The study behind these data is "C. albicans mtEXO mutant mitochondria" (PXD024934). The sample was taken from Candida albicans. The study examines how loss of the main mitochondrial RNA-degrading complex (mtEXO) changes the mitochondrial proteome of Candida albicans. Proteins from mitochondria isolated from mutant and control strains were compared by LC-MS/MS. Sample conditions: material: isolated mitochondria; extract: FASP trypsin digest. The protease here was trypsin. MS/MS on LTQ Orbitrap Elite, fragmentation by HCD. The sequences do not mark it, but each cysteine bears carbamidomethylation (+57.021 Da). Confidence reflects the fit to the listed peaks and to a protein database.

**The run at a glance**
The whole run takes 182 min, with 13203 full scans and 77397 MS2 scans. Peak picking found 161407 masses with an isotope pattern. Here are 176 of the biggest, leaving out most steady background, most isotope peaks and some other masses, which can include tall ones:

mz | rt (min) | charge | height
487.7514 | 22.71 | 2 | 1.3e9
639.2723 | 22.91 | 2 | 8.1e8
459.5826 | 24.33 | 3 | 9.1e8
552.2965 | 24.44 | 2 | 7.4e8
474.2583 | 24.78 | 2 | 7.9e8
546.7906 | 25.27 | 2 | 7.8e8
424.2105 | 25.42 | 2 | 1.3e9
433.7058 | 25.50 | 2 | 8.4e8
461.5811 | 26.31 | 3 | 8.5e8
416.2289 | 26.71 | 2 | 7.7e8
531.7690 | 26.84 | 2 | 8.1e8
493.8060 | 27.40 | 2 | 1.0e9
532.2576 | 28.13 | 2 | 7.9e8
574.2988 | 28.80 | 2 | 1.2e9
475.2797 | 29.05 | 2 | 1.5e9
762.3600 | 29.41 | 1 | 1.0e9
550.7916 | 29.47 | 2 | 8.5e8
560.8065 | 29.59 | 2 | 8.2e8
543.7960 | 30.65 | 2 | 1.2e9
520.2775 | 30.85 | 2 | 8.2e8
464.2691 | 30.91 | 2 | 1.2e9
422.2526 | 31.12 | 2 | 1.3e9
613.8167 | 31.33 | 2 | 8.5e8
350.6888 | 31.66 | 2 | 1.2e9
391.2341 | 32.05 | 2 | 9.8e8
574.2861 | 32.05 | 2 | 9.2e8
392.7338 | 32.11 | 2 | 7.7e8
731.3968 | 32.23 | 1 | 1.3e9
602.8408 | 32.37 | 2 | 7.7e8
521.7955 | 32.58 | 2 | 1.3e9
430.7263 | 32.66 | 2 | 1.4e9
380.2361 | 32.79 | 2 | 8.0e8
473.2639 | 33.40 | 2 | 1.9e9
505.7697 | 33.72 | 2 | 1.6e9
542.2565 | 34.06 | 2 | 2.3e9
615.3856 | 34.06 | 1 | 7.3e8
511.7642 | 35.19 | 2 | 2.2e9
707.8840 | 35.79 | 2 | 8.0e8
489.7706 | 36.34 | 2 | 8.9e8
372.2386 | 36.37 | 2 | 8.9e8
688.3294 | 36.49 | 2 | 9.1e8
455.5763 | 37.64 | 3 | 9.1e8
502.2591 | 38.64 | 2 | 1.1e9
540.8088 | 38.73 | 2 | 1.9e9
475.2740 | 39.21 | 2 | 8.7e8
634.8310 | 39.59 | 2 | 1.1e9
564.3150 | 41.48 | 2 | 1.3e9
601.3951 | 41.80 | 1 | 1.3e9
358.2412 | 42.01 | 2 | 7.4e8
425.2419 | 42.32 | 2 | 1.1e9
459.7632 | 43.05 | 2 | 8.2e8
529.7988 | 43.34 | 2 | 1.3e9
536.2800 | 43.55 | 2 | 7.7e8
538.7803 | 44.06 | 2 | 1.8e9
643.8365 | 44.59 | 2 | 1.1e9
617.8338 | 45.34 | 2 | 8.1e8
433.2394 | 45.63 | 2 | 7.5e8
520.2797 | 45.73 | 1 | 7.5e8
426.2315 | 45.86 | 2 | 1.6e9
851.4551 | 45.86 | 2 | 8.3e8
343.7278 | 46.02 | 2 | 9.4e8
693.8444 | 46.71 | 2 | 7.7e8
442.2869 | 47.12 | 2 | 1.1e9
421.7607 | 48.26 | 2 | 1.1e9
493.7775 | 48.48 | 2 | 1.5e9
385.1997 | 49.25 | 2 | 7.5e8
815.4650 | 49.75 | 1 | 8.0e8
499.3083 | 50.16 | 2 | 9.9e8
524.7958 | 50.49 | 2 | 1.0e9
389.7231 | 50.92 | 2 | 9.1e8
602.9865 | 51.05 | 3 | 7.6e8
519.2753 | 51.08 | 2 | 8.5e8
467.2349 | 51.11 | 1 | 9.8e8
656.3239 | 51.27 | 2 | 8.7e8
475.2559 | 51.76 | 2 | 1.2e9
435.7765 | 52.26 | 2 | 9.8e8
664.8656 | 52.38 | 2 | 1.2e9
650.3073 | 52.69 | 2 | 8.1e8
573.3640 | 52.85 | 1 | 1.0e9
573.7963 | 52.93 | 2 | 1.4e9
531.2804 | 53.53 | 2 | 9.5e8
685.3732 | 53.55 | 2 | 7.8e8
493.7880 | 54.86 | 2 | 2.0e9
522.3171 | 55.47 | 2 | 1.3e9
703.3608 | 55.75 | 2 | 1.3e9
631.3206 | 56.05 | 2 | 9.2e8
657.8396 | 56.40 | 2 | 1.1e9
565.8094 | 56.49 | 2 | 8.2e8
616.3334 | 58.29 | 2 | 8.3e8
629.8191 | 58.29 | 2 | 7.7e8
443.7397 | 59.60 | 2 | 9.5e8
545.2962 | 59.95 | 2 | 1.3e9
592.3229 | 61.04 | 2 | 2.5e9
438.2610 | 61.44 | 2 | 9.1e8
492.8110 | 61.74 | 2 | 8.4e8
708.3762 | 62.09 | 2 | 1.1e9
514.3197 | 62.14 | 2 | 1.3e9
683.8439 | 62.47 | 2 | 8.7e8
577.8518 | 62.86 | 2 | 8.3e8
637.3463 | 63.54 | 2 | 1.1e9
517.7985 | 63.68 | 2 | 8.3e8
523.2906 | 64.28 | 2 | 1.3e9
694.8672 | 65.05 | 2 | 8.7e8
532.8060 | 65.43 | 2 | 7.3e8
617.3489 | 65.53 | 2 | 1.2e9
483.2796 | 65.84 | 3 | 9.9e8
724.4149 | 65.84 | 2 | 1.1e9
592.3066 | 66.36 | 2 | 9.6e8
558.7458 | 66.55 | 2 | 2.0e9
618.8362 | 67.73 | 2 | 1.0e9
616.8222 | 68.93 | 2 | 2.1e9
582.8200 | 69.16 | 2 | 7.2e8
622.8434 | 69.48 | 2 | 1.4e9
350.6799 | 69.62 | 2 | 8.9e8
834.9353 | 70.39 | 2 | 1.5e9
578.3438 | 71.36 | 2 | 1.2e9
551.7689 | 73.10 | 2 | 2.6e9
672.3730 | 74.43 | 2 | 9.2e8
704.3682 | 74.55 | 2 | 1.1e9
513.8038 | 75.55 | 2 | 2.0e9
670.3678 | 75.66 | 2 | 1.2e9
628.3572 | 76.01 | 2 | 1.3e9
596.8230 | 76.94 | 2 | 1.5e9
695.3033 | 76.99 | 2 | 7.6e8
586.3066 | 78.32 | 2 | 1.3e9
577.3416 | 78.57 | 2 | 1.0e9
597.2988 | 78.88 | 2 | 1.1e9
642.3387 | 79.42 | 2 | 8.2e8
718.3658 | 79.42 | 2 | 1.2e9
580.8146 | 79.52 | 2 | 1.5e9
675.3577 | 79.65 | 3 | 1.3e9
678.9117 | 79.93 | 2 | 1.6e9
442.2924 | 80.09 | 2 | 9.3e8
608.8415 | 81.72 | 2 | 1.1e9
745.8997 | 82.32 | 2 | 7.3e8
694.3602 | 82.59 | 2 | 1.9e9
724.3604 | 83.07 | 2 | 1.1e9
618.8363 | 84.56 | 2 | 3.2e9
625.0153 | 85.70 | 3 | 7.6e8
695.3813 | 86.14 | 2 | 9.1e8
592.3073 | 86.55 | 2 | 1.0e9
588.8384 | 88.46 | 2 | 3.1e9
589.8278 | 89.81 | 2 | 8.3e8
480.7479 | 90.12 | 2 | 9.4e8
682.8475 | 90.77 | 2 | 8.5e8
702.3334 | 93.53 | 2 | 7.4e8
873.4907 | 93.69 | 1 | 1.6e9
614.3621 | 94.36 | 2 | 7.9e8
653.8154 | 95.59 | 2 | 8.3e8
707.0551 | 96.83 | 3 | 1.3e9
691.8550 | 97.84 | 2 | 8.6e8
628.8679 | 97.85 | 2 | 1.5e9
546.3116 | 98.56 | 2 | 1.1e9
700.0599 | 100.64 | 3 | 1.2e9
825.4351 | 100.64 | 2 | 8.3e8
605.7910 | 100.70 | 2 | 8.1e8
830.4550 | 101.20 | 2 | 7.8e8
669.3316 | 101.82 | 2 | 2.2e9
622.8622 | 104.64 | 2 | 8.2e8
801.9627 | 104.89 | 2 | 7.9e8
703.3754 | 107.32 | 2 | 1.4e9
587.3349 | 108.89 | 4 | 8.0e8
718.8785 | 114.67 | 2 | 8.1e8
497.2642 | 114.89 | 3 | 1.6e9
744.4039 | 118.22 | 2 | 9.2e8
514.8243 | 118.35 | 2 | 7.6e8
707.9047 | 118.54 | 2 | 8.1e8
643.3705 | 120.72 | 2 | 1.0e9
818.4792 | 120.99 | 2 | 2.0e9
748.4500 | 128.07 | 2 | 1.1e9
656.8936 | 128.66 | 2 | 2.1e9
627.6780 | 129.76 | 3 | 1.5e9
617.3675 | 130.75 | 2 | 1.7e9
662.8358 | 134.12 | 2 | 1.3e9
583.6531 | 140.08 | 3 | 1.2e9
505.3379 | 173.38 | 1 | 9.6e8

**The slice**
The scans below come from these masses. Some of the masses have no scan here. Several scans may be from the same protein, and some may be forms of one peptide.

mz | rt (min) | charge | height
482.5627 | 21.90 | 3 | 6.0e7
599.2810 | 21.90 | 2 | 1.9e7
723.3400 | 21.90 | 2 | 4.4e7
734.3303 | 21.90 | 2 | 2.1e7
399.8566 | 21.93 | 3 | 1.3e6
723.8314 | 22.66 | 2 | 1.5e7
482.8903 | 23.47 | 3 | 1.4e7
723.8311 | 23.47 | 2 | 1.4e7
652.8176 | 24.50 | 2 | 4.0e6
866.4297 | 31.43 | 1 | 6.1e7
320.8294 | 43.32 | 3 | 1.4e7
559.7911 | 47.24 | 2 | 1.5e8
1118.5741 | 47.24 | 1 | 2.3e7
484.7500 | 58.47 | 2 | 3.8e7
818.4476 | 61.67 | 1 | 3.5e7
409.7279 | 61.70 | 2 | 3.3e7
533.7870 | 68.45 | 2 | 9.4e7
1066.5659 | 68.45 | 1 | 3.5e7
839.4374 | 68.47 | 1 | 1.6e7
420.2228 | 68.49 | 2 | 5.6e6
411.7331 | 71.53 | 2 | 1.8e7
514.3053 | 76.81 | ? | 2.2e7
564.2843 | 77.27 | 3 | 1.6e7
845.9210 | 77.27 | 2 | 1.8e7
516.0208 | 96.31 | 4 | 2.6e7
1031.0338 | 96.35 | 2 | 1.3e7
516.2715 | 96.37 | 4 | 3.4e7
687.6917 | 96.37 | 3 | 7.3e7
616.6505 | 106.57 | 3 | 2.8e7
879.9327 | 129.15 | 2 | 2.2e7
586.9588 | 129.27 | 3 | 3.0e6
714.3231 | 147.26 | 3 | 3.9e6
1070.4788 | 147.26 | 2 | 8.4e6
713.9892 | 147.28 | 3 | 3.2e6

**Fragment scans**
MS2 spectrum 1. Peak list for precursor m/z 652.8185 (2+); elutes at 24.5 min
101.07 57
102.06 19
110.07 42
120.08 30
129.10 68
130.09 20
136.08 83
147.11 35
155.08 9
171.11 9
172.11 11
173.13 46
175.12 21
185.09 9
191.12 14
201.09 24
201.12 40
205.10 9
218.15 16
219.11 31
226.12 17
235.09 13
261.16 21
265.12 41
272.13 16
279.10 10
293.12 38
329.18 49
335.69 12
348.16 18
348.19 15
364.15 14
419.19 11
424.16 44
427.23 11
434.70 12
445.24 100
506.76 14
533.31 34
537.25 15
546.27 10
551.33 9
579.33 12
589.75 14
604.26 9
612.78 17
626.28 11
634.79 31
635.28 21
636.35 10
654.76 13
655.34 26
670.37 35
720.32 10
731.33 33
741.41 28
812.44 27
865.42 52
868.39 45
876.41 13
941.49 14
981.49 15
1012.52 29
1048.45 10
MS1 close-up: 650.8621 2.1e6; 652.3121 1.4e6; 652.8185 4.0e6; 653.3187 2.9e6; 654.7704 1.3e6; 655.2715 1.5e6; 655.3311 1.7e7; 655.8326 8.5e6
Peaks accounted for: y(1) +R (175.12) | y(5) (533.31) | y(6) +H (670.37) | y(6)++ (335.69) | y(7) +A (741.41) | y(8) +A (812.44) | y(9) +E (941.49) | y(10) +A (1012.52) | y(10)++ (506.76) | b(2) +YE (293.12) | b(3) +A (364.15) | b(6) +EAA (635.28) | a(2) (265.12) | internal-AEA (272.13) | Imm-E (102.06) | Imm-H (110.07) | Imm-Y (136.08)
Suggested sequence: YEAEAAHGTVTR (prob. 0.99)
Source protein: Isocitrate dehydrogenase [NADP] (IDP1, A0A1D8PHH7)

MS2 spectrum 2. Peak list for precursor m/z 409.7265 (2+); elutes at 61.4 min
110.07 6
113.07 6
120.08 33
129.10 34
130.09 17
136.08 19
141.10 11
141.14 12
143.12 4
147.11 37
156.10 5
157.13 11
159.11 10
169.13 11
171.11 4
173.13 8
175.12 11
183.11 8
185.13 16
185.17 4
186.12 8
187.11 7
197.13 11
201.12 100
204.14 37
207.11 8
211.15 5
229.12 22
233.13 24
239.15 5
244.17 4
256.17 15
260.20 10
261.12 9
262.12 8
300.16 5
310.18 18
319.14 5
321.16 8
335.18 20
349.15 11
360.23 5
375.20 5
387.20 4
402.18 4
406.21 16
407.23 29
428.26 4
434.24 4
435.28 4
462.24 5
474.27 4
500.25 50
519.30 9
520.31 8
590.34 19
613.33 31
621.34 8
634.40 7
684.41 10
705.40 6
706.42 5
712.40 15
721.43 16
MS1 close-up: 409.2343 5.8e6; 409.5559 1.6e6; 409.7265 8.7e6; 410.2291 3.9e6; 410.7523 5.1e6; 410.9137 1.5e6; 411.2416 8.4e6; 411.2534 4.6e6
Peaks accounted for: y(1) +K (147.11) | y(2) +G (204.14) | y(3) +M (335.18) | y(4) +A (406.21) | y(5) +L (519.30) | y(6) +A (590.34) | b(2) +DL (229.12) | b(3) +A (300.16) | y(1)-H2O (129.10) | y(1)-NH3 (130.09) | y(2)-H2O (186.12) | y(2)-NH3 (187.11) | a(2) (201.12) | internal-ALA (256.17)
Suggested sequence: DLALAMGK (prob. 0.99)
Source protein: Isocitrate dehydrogenase [NADP] (IDP1, A0A1D8PHH7)

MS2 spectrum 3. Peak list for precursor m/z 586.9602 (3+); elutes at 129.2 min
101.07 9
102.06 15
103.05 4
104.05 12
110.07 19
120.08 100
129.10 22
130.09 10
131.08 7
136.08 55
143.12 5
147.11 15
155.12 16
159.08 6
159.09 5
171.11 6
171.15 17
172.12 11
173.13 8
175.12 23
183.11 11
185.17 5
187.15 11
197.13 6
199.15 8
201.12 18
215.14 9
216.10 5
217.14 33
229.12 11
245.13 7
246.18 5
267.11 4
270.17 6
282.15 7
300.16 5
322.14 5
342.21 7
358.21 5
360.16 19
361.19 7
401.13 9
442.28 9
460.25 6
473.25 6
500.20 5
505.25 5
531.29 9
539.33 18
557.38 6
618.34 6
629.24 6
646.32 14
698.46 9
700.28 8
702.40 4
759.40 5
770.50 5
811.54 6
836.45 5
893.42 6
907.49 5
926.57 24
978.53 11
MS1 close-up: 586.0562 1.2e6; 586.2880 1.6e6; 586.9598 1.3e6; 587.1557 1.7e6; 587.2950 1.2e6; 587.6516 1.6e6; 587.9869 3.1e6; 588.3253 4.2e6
Peaks accounted for: y(1) +R (175.12) | y(4) +VAD (460.25) | y(5) +A (531.29) | y(6) +D (646.32) | y(7) +L (759.40) | b(2) +SA (159.08) | b(3) +Y (322.14) | a(2) (131.08) | internal-LDA (300.16) | Imm-E (102.06) | Imm-F (120.08) | Imm-Y (136.08)
Suggested sequence: SAYVTTTEFLDAVADR (prob. 0.90)
Source protein: Isocitrate dehydrogenase [NADP] (IDP1, A0A1D8PHH7)
Probably mixed in: MIDLLPTIVR, 2+, precursor 585.85. Ions: b(2) (245.13) | b(3) (360.16) | b(4) (473.25) | y(6) (698.46) | y(7) (811.54) | y(8) (926.57)

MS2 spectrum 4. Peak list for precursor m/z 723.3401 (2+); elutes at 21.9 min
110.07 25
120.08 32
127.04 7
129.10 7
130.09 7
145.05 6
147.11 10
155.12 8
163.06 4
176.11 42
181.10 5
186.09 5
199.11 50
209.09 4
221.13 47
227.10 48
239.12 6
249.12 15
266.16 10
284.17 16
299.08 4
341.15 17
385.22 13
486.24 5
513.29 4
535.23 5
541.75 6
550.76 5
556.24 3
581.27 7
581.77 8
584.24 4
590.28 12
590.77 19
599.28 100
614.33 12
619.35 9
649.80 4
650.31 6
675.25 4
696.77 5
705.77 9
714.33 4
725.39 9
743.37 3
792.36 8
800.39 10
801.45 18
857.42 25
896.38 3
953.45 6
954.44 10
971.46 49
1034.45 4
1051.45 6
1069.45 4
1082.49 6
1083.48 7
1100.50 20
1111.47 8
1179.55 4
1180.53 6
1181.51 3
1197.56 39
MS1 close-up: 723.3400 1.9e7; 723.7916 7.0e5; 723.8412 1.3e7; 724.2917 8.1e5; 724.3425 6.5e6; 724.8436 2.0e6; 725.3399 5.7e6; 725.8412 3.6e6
Peaks accounted for: y(1) +K (147.11) | y(2) +H (284.17) | y(3) +T (385.22) | y(4) +Q (513.29) | y(5) +T (614.33) | y(6) +E (743.37) | y(7) +G (800.39) | y(8) +G (857.42) | y(9) +N (971.46) | y(9)++ (486.24) | y(10) +E (1100.50) | y(10)++ (550.76) | y(11) +P (1197.56) | y(11)++ (599.28) | y(12)++ +T (649.80) | b(2) +FT (249.12) | y(1)-H2O (129.10) | y(1)-NH3 (130.09) | y(2)-H2O (266.16) | y(9)-H2O (953.45) | y(9)-NH3 (954.44) | y(10)-H2O (1082.49) | y(10)-NH3 (1083.48) | y(10)-H2O++ (541.75) | y(11)-H2O (1179.55) | y(11)-NH3 (1180.53) | y(11)-H2O++ (590.28) | y(11)-NH3++ (590.77) | a(2) (221.13) | parent-H2O++ (714.33) | internal-TP-H2O (181.10) | internal-TP (199.11) | internal-PE-H2O (209.09) | internal-PE (227.10) | internal-TH (239.12) | internal-PEN (341.15) | internal-PENGGE (584.24) | Imm-H (110.07) | Imm-F (120.08) | y(12)++ iso1 (650.31)
Suggested sequence: FTPENGGETQTHK (prob. 0.99)
Source protein: Isocitrate dehydrogenase [NADP] (IDP1, A0A1D8PHH7)

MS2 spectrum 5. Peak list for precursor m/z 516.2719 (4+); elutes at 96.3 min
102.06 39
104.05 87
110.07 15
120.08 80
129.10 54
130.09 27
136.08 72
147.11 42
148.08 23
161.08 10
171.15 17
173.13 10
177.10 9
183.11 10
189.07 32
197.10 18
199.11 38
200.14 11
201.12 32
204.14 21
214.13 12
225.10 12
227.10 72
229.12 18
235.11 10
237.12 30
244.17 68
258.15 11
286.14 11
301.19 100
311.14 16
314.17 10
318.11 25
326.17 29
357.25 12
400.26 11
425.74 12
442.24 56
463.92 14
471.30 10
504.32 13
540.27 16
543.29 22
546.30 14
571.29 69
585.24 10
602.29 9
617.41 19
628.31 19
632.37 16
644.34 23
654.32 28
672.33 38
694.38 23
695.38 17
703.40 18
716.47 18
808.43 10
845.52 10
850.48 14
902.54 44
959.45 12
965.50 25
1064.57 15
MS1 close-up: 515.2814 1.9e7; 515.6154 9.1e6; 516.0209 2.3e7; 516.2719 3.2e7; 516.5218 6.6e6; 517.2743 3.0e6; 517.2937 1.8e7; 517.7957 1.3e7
Peaks accounted for: y(1) +K (147.11) | y(5) (632.37) | y(6) +A (703.40) | y(7) +F (850.48) | y(7)++ (425.74) | y(8) +D (965.50) | y(9) +V (1064.57) | y(12)++ +PEV (695.38) | y(12)+++ (463.92) | b(2) +GR (214.13) | b(4) +LD (442.24) | b(5) +E (571.29) | b(6) +T (672.33) | y(1)-H2O (129.10) | y(1)-NH3 (130.09) | y(2)-H2O (258.15) | b(2)-NH3 (197.10) | b(6)-H2O (654.32) | b(10)-NH3++ (540.27) | a(5) (543.29) | a(6) (644.34) | internal-VVD (314.17) | internal-PEV (326.17) | Imm-E (102.06) | Imm-F (120.08)
Suggested sequence: GRLDETPEVVDFADKLEK with an M+1 precursor (prob. 0.99)
Source protein: Isocitrate dehydrogenase [NADP] (IDP1, A0A1D8PHH7)

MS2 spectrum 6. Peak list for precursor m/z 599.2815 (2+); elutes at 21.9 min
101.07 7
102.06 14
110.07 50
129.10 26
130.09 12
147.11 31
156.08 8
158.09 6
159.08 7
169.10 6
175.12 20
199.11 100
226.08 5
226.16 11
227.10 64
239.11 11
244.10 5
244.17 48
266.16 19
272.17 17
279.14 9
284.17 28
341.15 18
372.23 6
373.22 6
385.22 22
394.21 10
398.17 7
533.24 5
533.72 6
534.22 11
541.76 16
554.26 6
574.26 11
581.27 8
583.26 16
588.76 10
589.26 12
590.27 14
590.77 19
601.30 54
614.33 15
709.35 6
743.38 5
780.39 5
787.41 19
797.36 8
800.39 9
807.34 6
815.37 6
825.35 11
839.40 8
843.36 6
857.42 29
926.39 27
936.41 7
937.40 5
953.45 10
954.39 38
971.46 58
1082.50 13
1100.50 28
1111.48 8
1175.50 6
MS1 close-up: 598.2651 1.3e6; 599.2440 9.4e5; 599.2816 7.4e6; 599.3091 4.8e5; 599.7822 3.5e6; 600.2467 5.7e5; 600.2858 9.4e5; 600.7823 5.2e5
Compared with scan 4, the neutral mass is about 248.12 Da lighter. The two peak together, so the shorter may have broken off the longer in the ion source. Recurring here: that scan's y(1), y(2), y(3), y(5), y(6), y(8), y(9) and y(10).
Peaks accounted for: y(1) +K (147.11) | y(2) +H (284.17) | y(3) +T (385.22) | y(5) +TQ (614.33) | y(6) +E (743.38) | y(8) +GG (857.42) | y(9) +N (971.46) | y(10) +E (1100.50) | b(2) +PE (227.10) | b(3) +N (341.15) | b(4) +G (398.17) | y(1)-H2O (129.10) | y(1)-NH3 (130.09) | y(2)-H2O (266.16) | y(8)-H2O (839.40) | y(9)-H2O (953.45) | y(10)-H2O (1082.50) | y(10)-H2O++ (541.76) | a(2) (199.11) | parent-H2O++ (590.27) | parent-NH3++ (590.77) | internal-EN-H2O (226.08) | internal-TH (239.11) | internal-EN (244.10) | Imm-Q (101.07) | Imm-E (102.06) | Imm-H (110.07)
Suggested sequence: PENGGETQTHK (prob. 0.99)
Source protein: Isocitrate dehydrogenase [NADP] (IDP1, A0A1D8PHH7)

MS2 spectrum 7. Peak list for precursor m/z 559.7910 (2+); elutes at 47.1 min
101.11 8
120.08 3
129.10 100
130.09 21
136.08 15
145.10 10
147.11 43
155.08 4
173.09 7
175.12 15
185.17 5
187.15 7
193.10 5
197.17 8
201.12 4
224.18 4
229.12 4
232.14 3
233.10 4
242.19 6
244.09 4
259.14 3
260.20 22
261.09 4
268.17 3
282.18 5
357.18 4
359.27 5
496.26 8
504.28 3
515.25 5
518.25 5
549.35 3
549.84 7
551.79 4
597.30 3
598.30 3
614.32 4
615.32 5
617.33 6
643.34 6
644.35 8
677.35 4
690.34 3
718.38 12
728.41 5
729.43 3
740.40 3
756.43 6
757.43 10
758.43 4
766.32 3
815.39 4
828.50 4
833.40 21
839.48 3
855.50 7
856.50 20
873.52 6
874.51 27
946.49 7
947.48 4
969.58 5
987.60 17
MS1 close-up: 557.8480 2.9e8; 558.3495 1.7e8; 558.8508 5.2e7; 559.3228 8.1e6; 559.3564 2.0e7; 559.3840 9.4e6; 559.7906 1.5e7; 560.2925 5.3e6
Peaks accounted for: y(1) +R (175.12) | y(5) (617.33) | y(6) +T (718.38) | y(7) +D (833.40) | y(8) +I (946.49) | b(2) +AT (173.09) | y(7)-H2O (815.39) | b(2)-H2O (155.08) | b(3)-H2O (268.17) | a(2) (145.10)
Suggested sequence: ATIDTVEVDR (prob. 0.99)
Source protein: Isocitrate dehydrogenase [NADP] (IDP1, A0A1D8PHH7)

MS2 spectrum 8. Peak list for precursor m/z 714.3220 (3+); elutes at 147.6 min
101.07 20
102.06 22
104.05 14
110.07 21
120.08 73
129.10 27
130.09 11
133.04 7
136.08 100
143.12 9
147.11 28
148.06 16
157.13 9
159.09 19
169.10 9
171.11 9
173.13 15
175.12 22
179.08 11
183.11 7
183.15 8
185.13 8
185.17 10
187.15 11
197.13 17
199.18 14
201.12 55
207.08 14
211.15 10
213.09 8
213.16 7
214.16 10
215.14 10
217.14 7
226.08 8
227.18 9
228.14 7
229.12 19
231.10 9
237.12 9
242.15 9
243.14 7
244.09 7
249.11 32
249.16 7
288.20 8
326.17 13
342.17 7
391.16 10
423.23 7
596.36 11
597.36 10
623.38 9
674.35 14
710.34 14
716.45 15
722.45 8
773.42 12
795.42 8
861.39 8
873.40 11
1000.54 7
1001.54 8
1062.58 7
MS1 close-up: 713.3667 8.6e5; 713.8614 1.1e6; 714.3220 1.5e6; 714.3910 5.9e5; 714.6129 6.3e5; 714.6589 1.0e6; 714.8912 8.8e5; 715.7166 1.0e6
Peaks accounted for: y(1) +K (147.11) | y(3) +FE (423.23) | y(6) +ASE (710.34) | y(7) +Y (873.40) | b(2) +DI (229.12) | y(1)-H2O (129.10) | y(1)-NH3 (130.09) | a(2) (201.12) | internal-FQD (391.16) | Imm-Q (101.07) | Imm-E (102.06) | Imm-F (120.08) | Imm-Y (136.08)
Suggested sequence: DIFQDIYENEYASEFEK with an M+1 precursor (prob. 0.85)
Source protein: Isocitrate dehydrogenase [NADP] (IDP1, A0A1D8PHH7)

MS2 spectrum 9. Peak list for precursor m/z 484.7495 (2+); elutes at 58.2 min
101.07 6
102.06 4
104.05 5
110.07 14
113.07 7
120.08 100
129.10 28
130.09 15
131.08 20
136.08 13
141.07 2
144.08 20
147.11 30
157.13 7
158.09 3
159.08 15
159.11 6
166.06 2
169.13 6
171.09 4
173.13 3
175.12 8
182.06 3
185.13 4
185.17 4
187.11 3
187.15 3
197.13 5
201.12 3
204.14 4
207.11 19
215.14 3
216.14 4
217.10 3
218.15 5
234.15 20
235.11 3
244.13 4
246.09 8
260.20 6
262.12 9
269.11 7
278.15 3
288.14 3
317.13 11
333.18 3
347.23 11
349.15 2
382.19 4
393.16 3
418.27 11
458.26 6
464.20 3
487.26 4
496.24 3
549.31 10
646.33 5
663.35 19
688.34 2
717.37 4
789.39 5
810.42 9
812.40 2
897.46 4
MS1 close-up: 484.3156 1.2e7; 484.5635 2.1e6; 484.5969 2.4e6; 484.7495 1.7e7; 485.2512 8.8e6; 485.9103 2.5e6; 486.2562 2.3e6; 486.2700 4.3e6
Peaks accounted for: y(1) +K (147.11) | y(2) +S (234.15) | y(3) +L (347.23) | y(4) +A (418.27) | y(5) +M (549.31) | y(6) +N (663.35) | y(7) +F (810.42) | y(8) +S (897.46) | b(2) +AS (159.08) | y(1)-H2O (129.10) | y(1)-NH3 (130.09) | y(2)-H2O (216.14) | y(4)-NH3++ (201.12) | y(6)-NH3 (646.33) | b(2)-H2O (141.07) | b(3)-H2O (288.14) | a(2) (131.08) | a(3) (278.15) | internal-AL-CO (157.13) | internal-AL (185.13) | internal-SF-CO (207.11) | internal-SF-H2O (217.10) | internal-SF (235.11) | internal-NM (246.09) | internal-FN (262.12) | internal-NMA (317.13) | internal-SFN (349.15) | internal-FNMA (464.20) | Imm-M (104.05) | Imm-F (120.08)
Suggested sequence: ASFNMALSK (prob. 0.99)
Source protein: Isocitrate dehydrogenase [NADP] (IDP1, A0A1D8PHH7)

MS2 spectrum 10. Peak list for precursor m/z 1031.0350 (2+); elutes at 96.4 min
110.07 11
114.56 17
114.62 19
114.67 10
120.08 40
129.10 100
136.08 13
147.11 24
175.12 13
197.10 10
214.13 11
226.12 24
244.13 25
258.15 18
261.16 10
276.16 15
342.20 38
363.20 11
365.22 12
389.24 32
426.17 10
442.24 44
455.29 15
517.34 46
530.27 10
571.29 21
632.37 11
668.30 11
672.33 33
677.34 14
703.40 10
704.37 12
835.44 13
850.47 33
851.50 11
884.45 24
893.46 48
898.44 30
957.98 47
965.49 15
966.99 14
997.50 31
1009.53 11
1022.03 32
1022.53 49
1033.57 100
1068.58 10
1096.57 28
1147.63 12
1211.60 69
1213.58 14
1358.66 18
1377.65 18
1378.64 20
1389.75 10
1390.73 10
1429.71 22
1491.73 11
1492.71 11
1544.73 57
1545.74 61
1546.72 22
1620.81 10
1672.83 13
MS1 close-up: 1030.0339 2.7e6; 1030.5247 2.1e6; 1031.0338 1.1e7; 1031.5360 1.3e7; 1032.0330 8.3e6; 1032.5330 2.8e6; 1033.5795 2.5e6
Peaks accounted for: y(1) +K (147.11) | y(2) +E (276.16) | y(3) +L (389.24) | y(4) +K (517.34) | y(5) +D (632.37) | y(6) +A (703.40) | y(7) +F (850.47) | y(8) +D (965.49) | b(2) +GR (214.13) | b(4) +LD (442.24) | b(5) +E (571.29) | b(6) +T (672.33) | b(8) +PE (898.44) | b(9) +V (997.50) | b(10) +V (1096.57) | b(11) +D (1211.60) | b(12) +F (1358.66) | b(13) +A (1429.71) | b(14) +D (1544.73) | b(15) +K (1672.83) | b(16)++ +L (893.46) | b(17)++ +E (957.98) | y(1)-H2O (129.10) | y(2)-H2O (258.15) | b(2)-NH3 (197.10) | b(16)-H2O++ (884.45) | a(10) (1068.58) | parent-H2O++ (1022.03) | parent-NH3++ (1022.53) | internal-DK (244.13) | Imm-F (120.08) | b(14) iso1 (1545.74)
Suggested sequence: GRLDETPEVVDFADKLEK (prob. 0.99)
Source protein: Isocitrate dehydrogenase [NADP] (IDP1, A0A1D8PHH7)

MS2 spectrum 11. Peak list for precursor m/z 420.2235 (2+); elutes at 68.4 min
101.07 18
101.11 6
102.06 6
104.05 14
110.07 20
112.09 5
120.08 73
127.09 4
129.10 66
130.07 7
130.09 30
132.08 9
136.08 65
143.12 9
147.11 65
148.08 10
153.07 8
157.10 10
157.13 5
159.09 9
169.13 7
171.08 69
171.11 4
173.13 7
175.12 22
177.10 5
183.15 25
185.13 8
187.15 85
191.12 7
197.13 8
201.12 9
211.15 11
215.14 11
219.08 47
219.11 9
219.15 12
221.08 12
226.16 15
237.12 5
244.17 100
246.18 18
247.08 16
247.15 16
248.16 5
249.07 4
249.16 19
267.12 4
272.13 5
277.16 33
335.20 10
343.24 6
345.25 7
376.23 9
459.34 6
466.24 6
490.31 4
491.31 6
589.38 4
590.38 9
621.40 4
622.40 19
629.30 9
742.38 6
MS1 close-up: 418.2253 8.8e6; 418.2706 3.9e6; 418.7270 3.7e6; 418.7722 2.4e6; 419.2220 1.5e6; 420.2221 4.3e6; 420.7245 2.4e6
Peaks accounted for: y(1) +K (147.11) | y(2) +T (248.16) | y(3) +S (335.20) | y(4) +M (466.24) | y(5) +Y (629.30) | y(6) +L (742.38) | b(2) +PL (211.15) | y(1)-H2O (129.10) | y(1)-NH3 (130.09) | a(2) (183.15) | Imm-K (101.11) | Imm-M (104.05) | Imm-Y (136.08)
Suggested sequence: PLYMSTK (prob. 0.99)
Source protein: Isocitrate dehydrogenase [NADP] (IDP1, A0A1D8PHH7)

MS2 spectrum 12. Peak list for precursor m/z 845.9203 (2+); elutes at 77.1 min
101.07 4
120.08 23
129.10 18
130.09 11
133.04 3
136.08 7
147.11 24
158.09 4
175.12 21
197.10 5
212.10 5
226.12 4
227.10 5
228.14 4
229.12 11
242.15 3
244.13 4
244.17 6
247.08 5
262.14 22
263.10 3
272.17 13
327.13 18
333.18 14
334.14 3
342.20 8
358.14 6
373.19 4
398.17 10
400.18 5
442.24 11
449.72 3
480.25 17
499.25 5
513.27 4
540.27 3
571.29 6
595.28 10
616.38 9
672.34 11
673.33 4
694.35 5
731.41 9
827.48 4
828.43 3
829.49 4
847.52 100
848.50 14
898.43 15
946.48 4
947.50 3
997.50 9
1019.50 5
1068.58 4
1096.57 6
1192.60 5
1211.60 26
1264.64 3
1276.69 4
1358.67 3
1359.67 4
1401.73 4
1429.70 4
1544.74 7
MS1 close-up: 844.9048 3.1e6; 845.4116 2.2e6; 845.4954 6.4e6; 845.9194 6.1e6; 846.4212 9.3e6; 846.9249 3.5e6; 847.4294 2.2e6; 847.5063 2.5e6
Compared with scan 10, this peptide measures about 370.23 Da lighter. Recurring here: scan 10's b(8), b(9), b(10), b(11), b(12), b(13), b(14) and y(1). Moved by the same mass: that scan's y(5) to 262.14 (y(2) here), y(6) to 333.18 (y(3) here), y(7) to 480.25 (y(4) here), y(8) to 595.28 (y(5) here).
Peaks accounted for: y(1) +K (147.11) | y(2) +D (262.14) | y(3) +A (333.18) | y(4) +F (480.25) | y(5) +D (595.28) | y(6) +V (694.35) | y(9) +PEV (1019.50) | b(4) (442.24) | b(5) +E (571.29) | b(6) +T (672.34) | b(8) +PE (898.43) | b(8)++ (449.72) | b(9) +V (997.50) | b(9)++ (499.25) | b(10) +V (1096.57) | b(11) +D (1211.60) | b(12) +F (1358.67) | b(13) +A (1429.70) | b(14) +D (1544.74) | y(1)-H2O (129.10) | y(1)-NH3 (130.09) | y(2)-H2O (244.13) | b(2)-NH3 (197.10) | b(10)-NH3++ (540.27) | a(10) (1068.58) | internal-PE (227.10) | internal-LD (229.12) | internal-DF (263.10) | internal-DFA (334.14) | Imm-F (120.08) | b(12) iso1 (1359.67)
Suggested sequence: GRLDETPEVVDFADK (prob. 0.99)
Source protein: Isocitrate dehydrogenase [NADP] (IDP1, A0A1D8PHH7)

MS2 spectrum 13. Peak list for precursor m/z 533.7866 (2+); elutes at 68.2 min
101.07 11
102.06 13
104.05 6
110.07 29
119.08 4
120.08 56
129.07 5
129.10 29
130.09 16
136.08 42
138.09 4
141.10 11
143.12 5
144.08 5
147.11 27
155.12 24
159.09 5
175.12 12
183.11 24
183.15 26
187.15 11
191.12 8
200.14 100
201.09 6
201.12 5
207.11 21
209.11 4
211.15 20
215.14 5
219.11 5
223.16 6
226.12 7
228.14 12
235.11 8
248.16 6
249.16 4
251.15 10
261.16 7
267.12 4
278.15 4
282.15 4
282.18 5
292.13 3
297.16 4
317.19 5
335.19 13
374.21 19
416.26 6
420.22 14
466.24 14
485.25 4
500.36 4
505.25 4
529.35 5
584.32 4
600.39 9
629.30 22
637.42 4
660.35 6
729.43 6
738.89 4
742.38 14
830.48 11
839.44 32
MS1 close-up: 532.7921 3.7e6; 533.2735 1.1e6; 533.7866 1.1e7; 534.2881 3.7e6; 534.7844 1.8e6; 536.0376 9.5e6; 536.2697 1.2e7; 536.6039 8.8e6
Compared with scan 11, the neutral mass is about 227.13 Da heavier. Recurring here: that scan's y(1), y(2), y(3), y(4), y(5) and y(6).
Peaks accounted for: y(1) +K (147.11) | y(2) +T (248.16) | y(3) +S (335.19) | y(4) +M (466.24) | y(5) +Y (629.30) | y(6) +L (742.38) | y(7) +P (839.44) | y(7)++ (420.22) | b(2) +NL (228.14) | y(1)-H2O (129.10) | y(1)-NH3 (130.09) | y(3)-H2O (317.19) | a(2) (200.14) | internal-PLY (374.21) | internal-PLYM (505.25) | Imm-M (104.05) | Imm-Y (136.08)
Suggested sequence: NLPLYMSTK (prob. 0.99)
Source protein: Isocitrate dehydrogenase [NADP] (IDP1, A0A1D8PHH7)

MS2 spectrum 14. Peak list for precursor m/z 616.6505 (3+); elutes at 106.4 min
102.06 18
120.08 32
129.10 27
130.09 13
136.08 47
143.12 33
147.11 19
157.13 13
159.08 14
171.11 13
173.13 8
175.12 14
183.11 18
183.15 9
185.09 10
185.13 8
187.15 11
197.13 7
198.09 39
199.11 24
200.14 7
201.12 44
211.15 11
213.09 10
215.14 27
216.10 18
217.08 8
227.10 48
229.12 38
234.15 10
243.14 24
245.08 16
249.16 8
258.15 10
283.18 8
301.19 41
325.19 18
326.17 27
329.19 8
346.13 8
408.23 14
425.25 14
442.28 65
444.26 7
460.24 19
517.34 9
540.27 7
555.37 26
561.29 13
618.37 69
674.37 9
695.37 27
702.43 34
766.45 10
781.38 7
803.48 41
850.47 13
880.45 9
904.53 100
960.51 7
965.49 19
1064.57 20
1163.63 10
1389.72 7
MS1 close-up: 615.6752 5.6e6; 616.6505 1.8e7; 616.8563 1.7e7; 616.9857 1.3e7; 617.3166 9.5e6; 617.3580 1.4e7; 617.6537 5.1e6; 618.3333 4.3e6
Against scan 10, this peptide measures about 213.13 Da lighter. The peaks in common include that scan's y(1), y(4), y(7) and y(8). Shifted by that mass: that scan's b(4) to 229.12 (b(2) here).
Peaks accounted for: y(1) +K (147.11) | y(4) +KLE (517.34) | y(7) +FAD (850.47) | y(8) +D (965.49) | y(9) +V (1064.57) | y(10) +V (1163.63) | y(12)++ +PE (695.37) | b(2) +LD (229.12) | y(1)-H2O (129.10) | y(1)-NH3 (130.09) | y(2)-H2O (258.15) | a(2) (201.12) | Imm-E (102.06) | Imm-F (120.08)
Suggested sequence: LDETPEVVDFADKLEK (prob. 0.99)
Source protein: Isocitrate dehydrogenase [NADP] (IDP1, A0A1D8PHH7)
Probably mixed in: ASGITTFIPIGR, 2+, precursor 616.86. Ions: b(2) (159.08) | y(1) (175.12) | b(3) (216.10) | b(4) (329.19) | y(4) (442.28) | y(5) (555.37) | y(6) (702.43) | y(7) (803.48) | y(8) (904.53)

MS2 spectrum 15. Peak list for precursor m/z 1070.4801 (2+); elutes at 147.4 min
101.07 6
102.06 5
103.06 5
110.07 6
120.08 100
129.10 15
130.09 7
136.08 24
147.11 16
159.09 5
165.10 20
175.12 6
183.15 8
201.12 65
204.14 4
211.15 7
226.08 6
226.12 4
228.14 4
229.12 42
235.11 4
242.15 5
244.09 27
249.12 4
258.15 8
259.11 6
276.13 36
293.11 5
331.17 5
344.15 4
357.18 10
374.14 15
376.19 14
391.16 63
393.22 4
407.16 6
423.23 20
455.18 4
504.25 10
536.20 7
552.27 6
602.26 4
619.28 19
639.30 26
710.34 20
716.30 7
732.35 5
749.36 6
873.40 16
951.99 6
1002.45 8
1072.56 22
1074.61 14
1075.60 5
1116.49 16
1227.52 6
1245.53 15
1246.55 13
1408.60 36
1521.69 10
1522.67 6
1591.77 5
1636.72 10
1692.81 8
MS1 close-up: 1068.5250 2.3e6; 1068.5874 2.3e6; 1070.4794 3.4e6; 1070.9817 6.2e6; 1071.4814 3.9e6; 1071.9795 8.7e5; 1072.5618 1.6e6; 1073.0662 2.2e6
Peaks accounted for: y(1) +K (147.11) | y(3) +FE (423.23) | y(4) +E (552.27) | y(5) +S (639.30) | y(6) +A (710.34) | y(7) +Y (873.40) | y(8) +E (1002.45) | y(9) +N (1116.49) | y(10) +E (1245.53) | y(11) +Y (1408.60) | y(12) +I (1521.69) | y(13) +D (1636.72) | b(2) +DI (229.12) | b(3) +F (376.19) | b(4) +Q (504.25) | b(5) +D (619.28) | b(6) +I (732.35) | y(1)-H2O (129.10) | y(1)-NH3 (130.09) | y(2)-H2O (258.15) | y(10)-H2O (1227.52) | b(5)-NH3 (602.26) | a(2) (201.12) | internal-YA (235.11) | internal-QD (244.09) | internal-FQ (276.13) | internal-YE (293.11) | internal-QDI (357.18) | internal-FQD (391.16) | internal-YEN (407.16) | internal-YENE (536.20) | Imm-Q (101.07) | Imm-E (102.06) | Imm-F (120.08) | Imm-Y (136.08)
Suggested sequence: DIFQDIYENEYASEFEK (prob. 0.99)
Source protein: Isocitrate dehydrogenase [NADP] (IDP1, A0A1D8PHH7)

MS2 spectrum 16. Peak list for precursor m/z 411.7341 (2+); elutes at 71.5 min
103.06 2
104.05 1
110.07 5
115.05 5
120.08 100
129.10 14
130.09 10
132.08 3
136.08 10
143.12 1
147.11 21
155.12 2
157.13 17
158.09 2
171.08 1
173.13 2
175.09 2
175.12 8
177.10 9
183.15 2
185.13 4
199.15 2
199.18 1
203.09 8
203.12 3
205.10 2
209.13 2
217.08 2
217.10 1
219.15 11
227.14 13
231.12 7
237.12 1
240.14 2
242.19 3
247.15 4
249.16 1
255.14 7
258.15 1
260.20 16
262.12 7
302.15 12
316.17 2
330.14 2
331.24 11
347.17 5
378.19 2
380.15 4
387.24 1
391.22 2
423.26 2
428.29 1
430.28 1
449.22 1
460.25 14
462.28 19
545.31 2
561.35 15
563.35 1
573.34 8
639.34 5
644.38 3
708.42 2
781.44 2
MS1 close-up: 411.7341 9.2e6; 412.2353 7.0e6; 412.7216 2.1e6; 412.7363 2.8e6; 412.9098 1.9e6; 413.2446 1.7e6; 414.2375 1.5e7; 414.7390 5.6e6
Peaks accounted for: y(1) +K (147.11) | y(2) +L (260.20) | y(3) +A (331.24) | y(4) +M (462.28) | y(5) +V (561.35) | y(6) +F (708.42) | b(2) +GG (115.05) | b(3) +F (262.12) | y(1)-H2O (129.10) | y(1)-NH3 (130.09) | y(2)-H2O (242.19) | internal-AL-CO (157.13) | internal-MA-CO (175.09) | internal-GF-CO (177.10) | internal-AL (185.13) | internal-MA (203.09) | internal-VM-CO (203.12) | internal-GF (205.10) | internal-FV-CO (219.15) | internal-VM (231.12) | internal-FV (247.15) | internal-VMA (302.15) | internal-MAL (316.17) | internal-FVM (378.19) | internal-FVMA (449.22) | Imm-M (104.05) | Imm-F (120.08)
Suggested sequence: GGFVMALK (prob. 0.99)
Source protein: Isocitrate dehydrogenase [NADP] (IDP1, A0A1D8PHH7)

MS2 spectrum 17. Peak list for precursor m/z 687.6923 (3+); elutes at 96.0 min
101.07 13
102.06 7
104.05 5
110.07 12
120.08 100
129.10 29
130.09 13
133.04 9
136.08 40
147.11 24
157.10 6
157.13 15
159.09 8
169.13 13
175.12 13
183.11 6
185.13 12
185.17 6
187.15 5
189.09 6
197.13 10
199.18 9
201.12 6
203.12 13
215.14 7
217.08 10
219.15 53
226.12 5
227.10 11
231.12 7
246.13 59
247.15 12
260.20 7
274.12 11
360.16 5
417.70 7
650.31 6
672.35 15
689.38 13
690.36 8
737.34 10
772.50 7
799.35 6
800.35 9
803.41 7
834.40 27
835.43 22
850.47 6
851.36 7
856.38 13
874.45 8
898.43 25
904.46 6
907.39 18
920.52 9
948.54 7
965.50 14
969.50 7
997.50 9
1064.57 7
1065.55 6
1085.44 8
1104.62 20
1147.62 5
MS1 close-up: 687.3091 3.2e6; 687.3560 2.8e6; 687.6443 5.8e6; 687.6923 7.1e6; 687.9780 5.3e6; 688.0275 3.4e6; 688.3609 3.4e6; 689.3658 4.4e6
Same neutral mass as scan 10, in a different charge state and at about the same time. Recurring here: scan 10's b(8), b(9), y(1), y(7) and y(8).
Peaks accounted for: y(1) +K (147.11) | y(7) (850.47) | y(8) +D (965.50) | y(9) +V (1064.57) | b(8) (898.43) | b(9) +V (997.50) | y(1)-H2O (129.10) | y(1)-NH3 (130.09) | Imm-E (102.06) | Imm-F (120.08)
Suggested sequence: GRLDETPEVVDFADKLEK (prob. 0.90)
Source protein: Isocitrate dehydrogenase [NADP] (IDP1, A0A1D8PHH7)

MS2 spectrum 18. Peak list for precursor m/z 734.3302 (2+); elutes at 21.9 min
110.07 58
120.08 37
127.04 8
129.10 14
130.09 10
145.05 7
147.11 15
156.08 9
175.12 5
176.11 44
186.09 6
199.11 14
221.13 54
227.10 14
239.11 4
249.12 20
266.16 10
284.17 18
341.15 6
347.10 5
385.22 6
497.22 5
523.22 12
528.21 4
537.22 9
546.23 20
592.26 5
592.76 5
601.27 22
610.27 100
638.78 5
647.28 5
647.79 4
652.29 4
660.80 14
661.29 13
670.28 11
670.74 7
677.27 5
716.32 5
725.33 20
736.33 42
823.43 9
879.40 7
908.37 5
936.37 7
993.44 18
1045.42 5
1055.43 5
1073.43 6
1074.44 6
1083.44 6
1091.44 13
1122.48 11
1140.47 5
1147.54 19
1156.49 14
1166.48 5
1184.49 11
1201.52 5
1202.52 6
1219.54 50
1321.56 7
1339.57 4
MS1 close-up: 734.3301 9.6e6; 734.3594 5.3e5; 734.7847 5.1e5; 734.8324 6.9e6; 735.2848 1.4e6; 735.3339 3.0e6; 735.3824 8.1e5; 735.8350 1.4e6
Compared with scan 4, this peptide measures about 21.98 Da heavier. Shared peaks include scan 4's b(2), y(1), y(2) and y(3). Moved by the same mass, divided by the ion's charge: scan 4's y(8) to 879.40, y(9) to 993.44, y(9)++ to 497.22, y(10) to 1122.48, y(11) to 1219.54.
Peaks accounted for: y(1) +K (147.11) | y(2) +H (284.17) | y(3) +T (385.22) | y(8) (879.40) | y(9) +N (993.44) | y(9)++ (497.22) | y(10) +E (1122.48) | y(11) +P (1219.54) | y(11)++ (610.27) | y(12)++ +T (660.80) | b(2) +FT (249.12) | b(10) (1083.44) | b(11) +T (1184.49) | y(1)-H2O (129.10) | y(1)-NH3 (130.09) | y(2)-H2O (266.16) | y(11)-H2O (1201.52) | y(11)-NH3 (1202.52) | y(11)-H2O++ (601.27) | y(12)-NH3++ (652.29) | b(11)-H2O (1166.48) | a(2) (221.13) | a(11) (1156.49) | parent-H2O++ (725.33) | internal-TP (199.11) | internal-PE (227.10) | internal-TH (239.11) | internal-PEN (341.15) | Imm-H (110.07) | Imm-F (120.08)
Suggested sequence: FTPENGGETQTHK + a sodium ion in place of a proton (+21.982 Da) (site open) (prob. 0.90)
Source protein: Isocitrate dehydrogenase [NADP] (IDP1, A0A1D8PHH7)

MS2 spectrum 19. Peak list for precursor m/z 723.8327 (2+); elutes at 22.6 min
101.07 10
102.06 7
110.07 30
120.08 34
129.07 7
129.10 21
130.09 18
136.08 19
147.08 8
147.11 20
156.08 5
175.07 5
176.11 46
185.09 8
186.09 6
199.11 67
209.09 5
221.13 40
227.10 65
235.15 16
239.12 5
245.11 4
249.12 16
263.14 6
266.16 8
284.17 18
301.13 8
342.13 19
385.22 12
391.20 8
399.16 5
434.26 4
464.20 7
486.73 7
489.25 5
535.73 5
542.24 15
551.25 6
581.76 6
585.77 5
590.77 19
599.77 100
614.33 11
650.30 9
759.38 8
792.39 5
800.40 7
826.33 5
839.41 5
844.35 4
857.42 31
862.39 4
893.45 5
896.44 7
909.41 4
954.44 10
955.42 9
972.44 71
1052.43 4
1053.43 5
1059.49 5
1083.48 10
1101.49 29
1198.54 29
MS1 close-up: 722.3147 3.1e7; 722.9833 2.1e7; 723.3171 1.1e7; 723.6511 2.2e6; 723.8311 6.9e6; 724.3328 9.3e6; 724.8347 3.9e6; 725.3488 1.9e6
Compared with scan 4, this peptide measures about 0.99 Da heavier. The peaks in common include scan 4's b(2), y(1), y(2), y(3), y(5), y(7) and y(8). Moved by the same mass, divided by the ion's charge: scan 4's y(9) to 972.44, y(9)++ to 486.73, y(10) to 1101.49, y(10)++ to 551.25, y(11) to 1198.54.
Peaks accounted for: y(1) +K (147.11) | y(2) +H (284.17) | y(3) +T (385.22) | y(5) +TQ (614.33) | y(7) +GE (800.40) | y(8) +G (857.42) | y(9) +N[Deamidated] (972.44) | y(9)++ (486.73) | y(10) +E (1101.49) | y(10)++ (551.25) | y(11) +P (1198.54) | y(11)++ (599.77) | y(12)++ +T (650.30) | b(2) +FT (249.12) | y(1)-H2O (129.10) | y(1)-NH3 (130.09) | y(2)-H2O (266.16) | y(8)-H2O (839.41) | y(9)-H2O (954.44) | y(9)-NH3 (955.42) | y(10)-H2O (1083.48) | y(10)-H2O++ (542.24) | y(11)-H2O++ (590.77) | a(2) (221.13) | internal-TP (199.11) | internal-PE-H2O (209.09) | internal-PE (227.10) | internal-TH (239.12) | internal-PEN[Deamidated] (342.13) | internal-PEN[Deamidated]G (399.16) | Imm-Q (101.07) | Imm-E (102.06) | Imm-H (110.07) | Imm-F (120.08)
Suggested sequence: FTPEN[Deamidated]GGETQTHK (prob. 0.99)
Source protein: Isocitrate dehydrogenase [NADP] (IDP1, A0A1D8PHH7)

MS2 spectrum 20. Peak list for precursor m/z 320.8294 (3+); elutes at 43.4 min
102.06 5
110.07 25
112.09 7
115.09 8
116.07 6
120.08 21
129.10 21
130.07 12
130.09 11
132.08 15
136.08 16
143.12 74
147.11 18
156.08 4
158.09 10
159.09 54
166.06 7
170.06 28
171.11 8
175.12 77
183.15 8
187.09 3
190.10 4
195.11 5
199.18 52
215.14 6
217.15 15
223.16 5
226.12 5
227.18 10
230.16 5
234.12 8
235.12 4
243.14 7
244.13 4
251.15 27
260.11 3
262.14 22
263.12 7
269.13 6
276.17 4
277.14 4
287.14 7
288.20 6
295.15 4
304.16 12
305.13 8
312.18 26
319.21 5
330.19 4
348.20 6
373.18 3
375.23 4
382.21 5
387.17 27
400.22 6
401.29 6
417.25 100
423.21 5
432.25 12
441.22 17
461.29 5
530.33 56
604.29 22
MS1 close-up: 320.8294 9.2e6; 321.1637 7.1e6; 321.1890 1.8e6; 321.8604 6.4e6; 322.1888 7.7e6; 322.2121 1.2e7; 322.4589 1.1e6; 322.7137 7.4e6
Peaks accounted for: y(1) +R (175.12) | y(2) +H (312.18) | y(3) +E (441.22) | y(4) +Y (604.29) | b(2) +GL (171.11) | y(1)-NH3 (158.09) | y(2)-NH3 (295.15) | y(3)-H2O (423.21) | y(5)-NH3++ (387.17) | a(2) (143.12) | Imm-E (102.06) | Imm-H (110.07) | Imm-R-NH3 (112.09) | Imm-Y (136.08) | Imm-W (159.09)
Suggested sequence: GLWYEHR (prob. 0.65); or GIWYEHR (prob. 0.35)
Source protein: Isocitrate dehydrogenase [NADP] (IDP1, A0A1D8PHH7)

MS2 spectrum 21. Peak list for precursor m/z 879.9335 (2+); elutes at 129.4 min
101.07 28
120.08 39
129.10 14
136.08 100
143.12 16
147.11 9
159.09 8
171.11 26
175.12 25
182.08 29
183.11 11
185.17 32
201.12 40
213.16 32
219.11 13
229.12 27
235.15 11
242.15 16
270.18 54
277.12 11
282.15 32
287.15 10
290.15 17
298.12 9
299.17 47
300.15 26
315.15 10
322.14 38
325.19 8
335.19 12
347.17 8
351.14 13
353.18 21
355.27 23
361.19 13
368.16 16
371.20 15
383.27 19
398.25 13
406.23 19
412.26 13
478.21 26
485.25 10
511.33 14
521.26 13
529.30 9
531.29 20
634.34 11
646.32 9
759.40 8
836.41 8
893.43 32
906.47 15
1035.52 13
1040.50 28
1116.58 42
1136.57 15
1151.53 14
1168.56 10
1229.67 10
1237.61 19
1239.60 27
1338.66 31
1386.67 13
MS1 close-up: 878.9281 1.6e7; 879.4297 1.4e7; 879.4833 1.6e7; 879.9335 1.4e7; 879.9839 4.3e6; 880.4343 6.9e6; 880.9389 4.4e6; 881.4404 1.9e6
Same neutral mass as scan 3, at another charge and at about the same time. Shared peaks include that scan's b(3), y(1), y(5), y(6) and y(7).
Peaks accounted for: y(1) +R (175.12) | y(2) +D (290.15) | y(3) +A (361.19) | y(5) +AV (531.29) | y(6) +D (646.32) | y(7) +L (759.40) | y(8) +F (906.47) | y(9) +E (1035.52) | y(10) +T (1136.57) | y(11) +T (1237.61) | y(12) +T (1338.66) | b(3) +SAY (322.14) | internal-AVA (242.15) | Imm-F (120.08) | Imm-Y (136.08)
Suggested sequence: SAYVTTTEFLDAVADR (prob. 0.99)
Source protein: Isocitrate dehydrogenase [NADP] (IDP1, A0A1D8PHH7)

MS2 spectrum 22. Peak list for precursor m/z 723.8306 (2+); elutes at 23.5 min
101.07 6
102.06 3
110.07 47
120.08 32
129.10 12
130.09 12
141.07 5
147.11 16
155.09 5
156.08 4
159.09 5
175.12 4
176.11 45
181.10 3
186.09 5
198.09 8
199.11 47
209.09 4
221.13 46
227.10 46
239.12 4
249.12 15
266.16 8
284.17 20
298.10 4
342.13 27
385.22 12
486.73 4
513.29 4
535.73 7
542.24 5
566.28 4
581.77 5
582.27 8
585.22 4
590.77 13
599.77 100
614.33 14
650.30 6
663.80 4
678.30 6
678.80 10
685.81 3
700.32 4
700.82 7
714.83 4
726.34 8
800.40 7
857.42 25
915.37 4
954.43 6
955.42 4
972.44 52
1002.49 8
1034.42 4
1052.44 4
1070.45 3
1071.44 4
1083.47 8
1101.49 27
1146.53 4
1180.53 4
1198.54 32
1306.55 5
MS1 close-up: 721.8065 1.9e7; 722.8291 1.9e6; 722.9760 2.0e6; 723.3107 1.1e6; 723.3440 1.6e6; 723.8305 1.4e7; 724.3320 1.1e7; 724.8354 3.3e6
The same precursor as scan 19. The peaks in common include scan 19's y(7), y(8), y(9), y(9)++, y(10), y(11), y(11)++ and y(12)++.
Peaks accounted for: y(1) +K (147.11) | y(2) +H (284.17) | y(3) +T (385.22) | y(4) +Q (513.29) | y(5) +T (614.33) | y(7) +GE (800.40) | y(8) +G (857.42) | y(9) +N[Deamidated] (972.44) | y(9)++ (486.73) | y(10) +E (1101.49) | y(11) +P (1198.54) | y(11)++ (599.77) | y(12)++ +T (650.30) | b(2) +FT (249.12) | y(1)-H2O (129.10) | y(1)-NH3 (130.09) | y(2)-H2O (266.16) | y(9)-H2O (954.43) | y(9)-NH3 (955.42) | y(10)-H2O (1083.47) | y(10)-H2O++ (542.24) | y(11)-H2O (1180.53) | y(11)-H2O++ (590.77) | a(2) (221.13) | parent-H2O++ (714.83) | internal-TP-H2O (181.10) | internal-TP (199.11) | internal-PE-H2O (209.09) | internal-PE (227.10) | internal-TH (239.12) | internal-PEN[Deamidated] (342.13) | internal-PEN[Deamidated]GGE (585.22) | Imm-Q (101.07) | Imm-E (102.06) | Imm-H (110.07) | Imm-F (120.08)
Suggested sequence: FTPEN[Deamidated]GGETQTHK (prob. 0.99)
Source protein: Isocitrate dehydrogenase [NADP] (IDP1, A0A1D8PHH7)

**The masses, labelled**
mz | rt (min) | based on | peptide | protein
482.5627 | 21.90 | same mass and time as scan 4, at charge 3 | FTPENGGETQTHK | IDP1
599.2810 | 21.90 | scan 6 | PENGGETQTHK | IDP1
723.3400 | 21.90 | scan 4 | FTPENGGETQTHK | IDP1
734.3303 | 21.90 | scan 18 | FTPENGGETQTHK and a sodium ion in place of a proton (+21.982 Da), position not fixed by the fragments | IDP1
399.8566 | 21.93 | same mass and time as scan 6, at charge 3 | PENGGETQTHK | IDP1
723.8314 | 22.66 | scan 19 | FTPEN[Deamidated]GGETQTHK | IDP1
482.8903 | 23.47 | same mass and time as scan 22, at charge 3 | FTPEN[Deamidated]GGETQTHK | IDP1
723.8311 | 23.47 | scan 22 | FTPEN[Deamidated]GGETQTHK | IDP1
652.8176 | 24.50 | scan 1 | YEAEAAHGTVTR | IDP1
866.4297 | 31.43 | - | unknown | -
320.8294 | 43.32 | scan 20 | GLWYEHR (I or L uncertain) | IDP1
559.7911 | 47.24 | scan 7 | ATIDTVEVDR | IDP1
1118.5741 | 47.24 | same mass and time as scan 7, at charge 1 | ATIDTVEVDR | IDP1
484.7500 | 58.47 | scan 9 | ASFNMALSK | IDP1
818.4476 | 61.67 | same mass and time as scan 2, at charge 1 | DLALAMGK | IDP1
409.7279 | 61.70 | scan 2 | DLALAMGK | IDP1
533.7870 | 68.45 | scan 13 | NLPLYMSTK | IDP1
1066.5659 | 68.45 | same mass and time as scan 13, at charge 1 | NLPLYMSTK | IDP1
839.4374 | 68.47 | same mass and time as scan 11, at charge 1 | PLYMSTK | IDP1
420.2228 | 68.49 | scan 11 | PLYMSTK | IDP1
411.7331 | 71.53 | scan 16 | GGFVMALK | IDP1
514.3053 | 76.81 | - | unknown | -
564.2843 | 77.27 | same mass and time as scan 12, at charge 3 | GRLDETPEVVDFADK | IDP1
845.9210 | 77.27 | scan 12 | GRLDETPEVVDFADK | IDP1
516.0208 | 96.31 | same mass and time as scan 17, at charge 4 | GRLDETPEVVDFADKLEK | IDP1
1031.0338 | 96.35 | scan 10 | GRLDETPEVVDFADKLEK | IDP1
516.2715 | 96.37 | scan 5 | GRLDETPEVVDFADKLEK with an M+1 precursor | IDP1
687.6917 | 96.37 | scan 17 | GRLDETPEVVDFADKLEK | IDP1
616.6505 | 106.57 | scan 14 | LDETPEVVDFADKLEK | IDP1
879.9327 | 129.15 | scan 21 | SAYVTTTEFLDAVADR | IDP1
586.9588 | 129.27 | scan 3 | SAYVTTTEFLDAVADR | IDP1
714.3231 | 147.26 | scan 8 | DIFQDIYENEYASEFEK with an M+1 precursor | IDP1
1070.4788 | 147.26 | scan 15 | DIFQDIYENEYASEFEK | IDP1
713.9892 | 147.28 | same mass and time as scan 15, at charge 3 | DIFQDIYENEYASEFEK | IDP1

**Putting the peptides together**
- Scans 1, 2, 3, 4, 5, 6, 7, 8, 9, 10, 11, 12, 13, 14, 15, 16, 17, 18, 19, 20, 21 and 22: 15 peptides of Isocitrate dehydrogenase [NADP] (IDP1, A0A1D8PHH7). These scans cover residues 185-197, 223-240, 253-269, 271-277, 291-298, 331-342, 372-399, 404-411 and 415-430 of its 433 residues.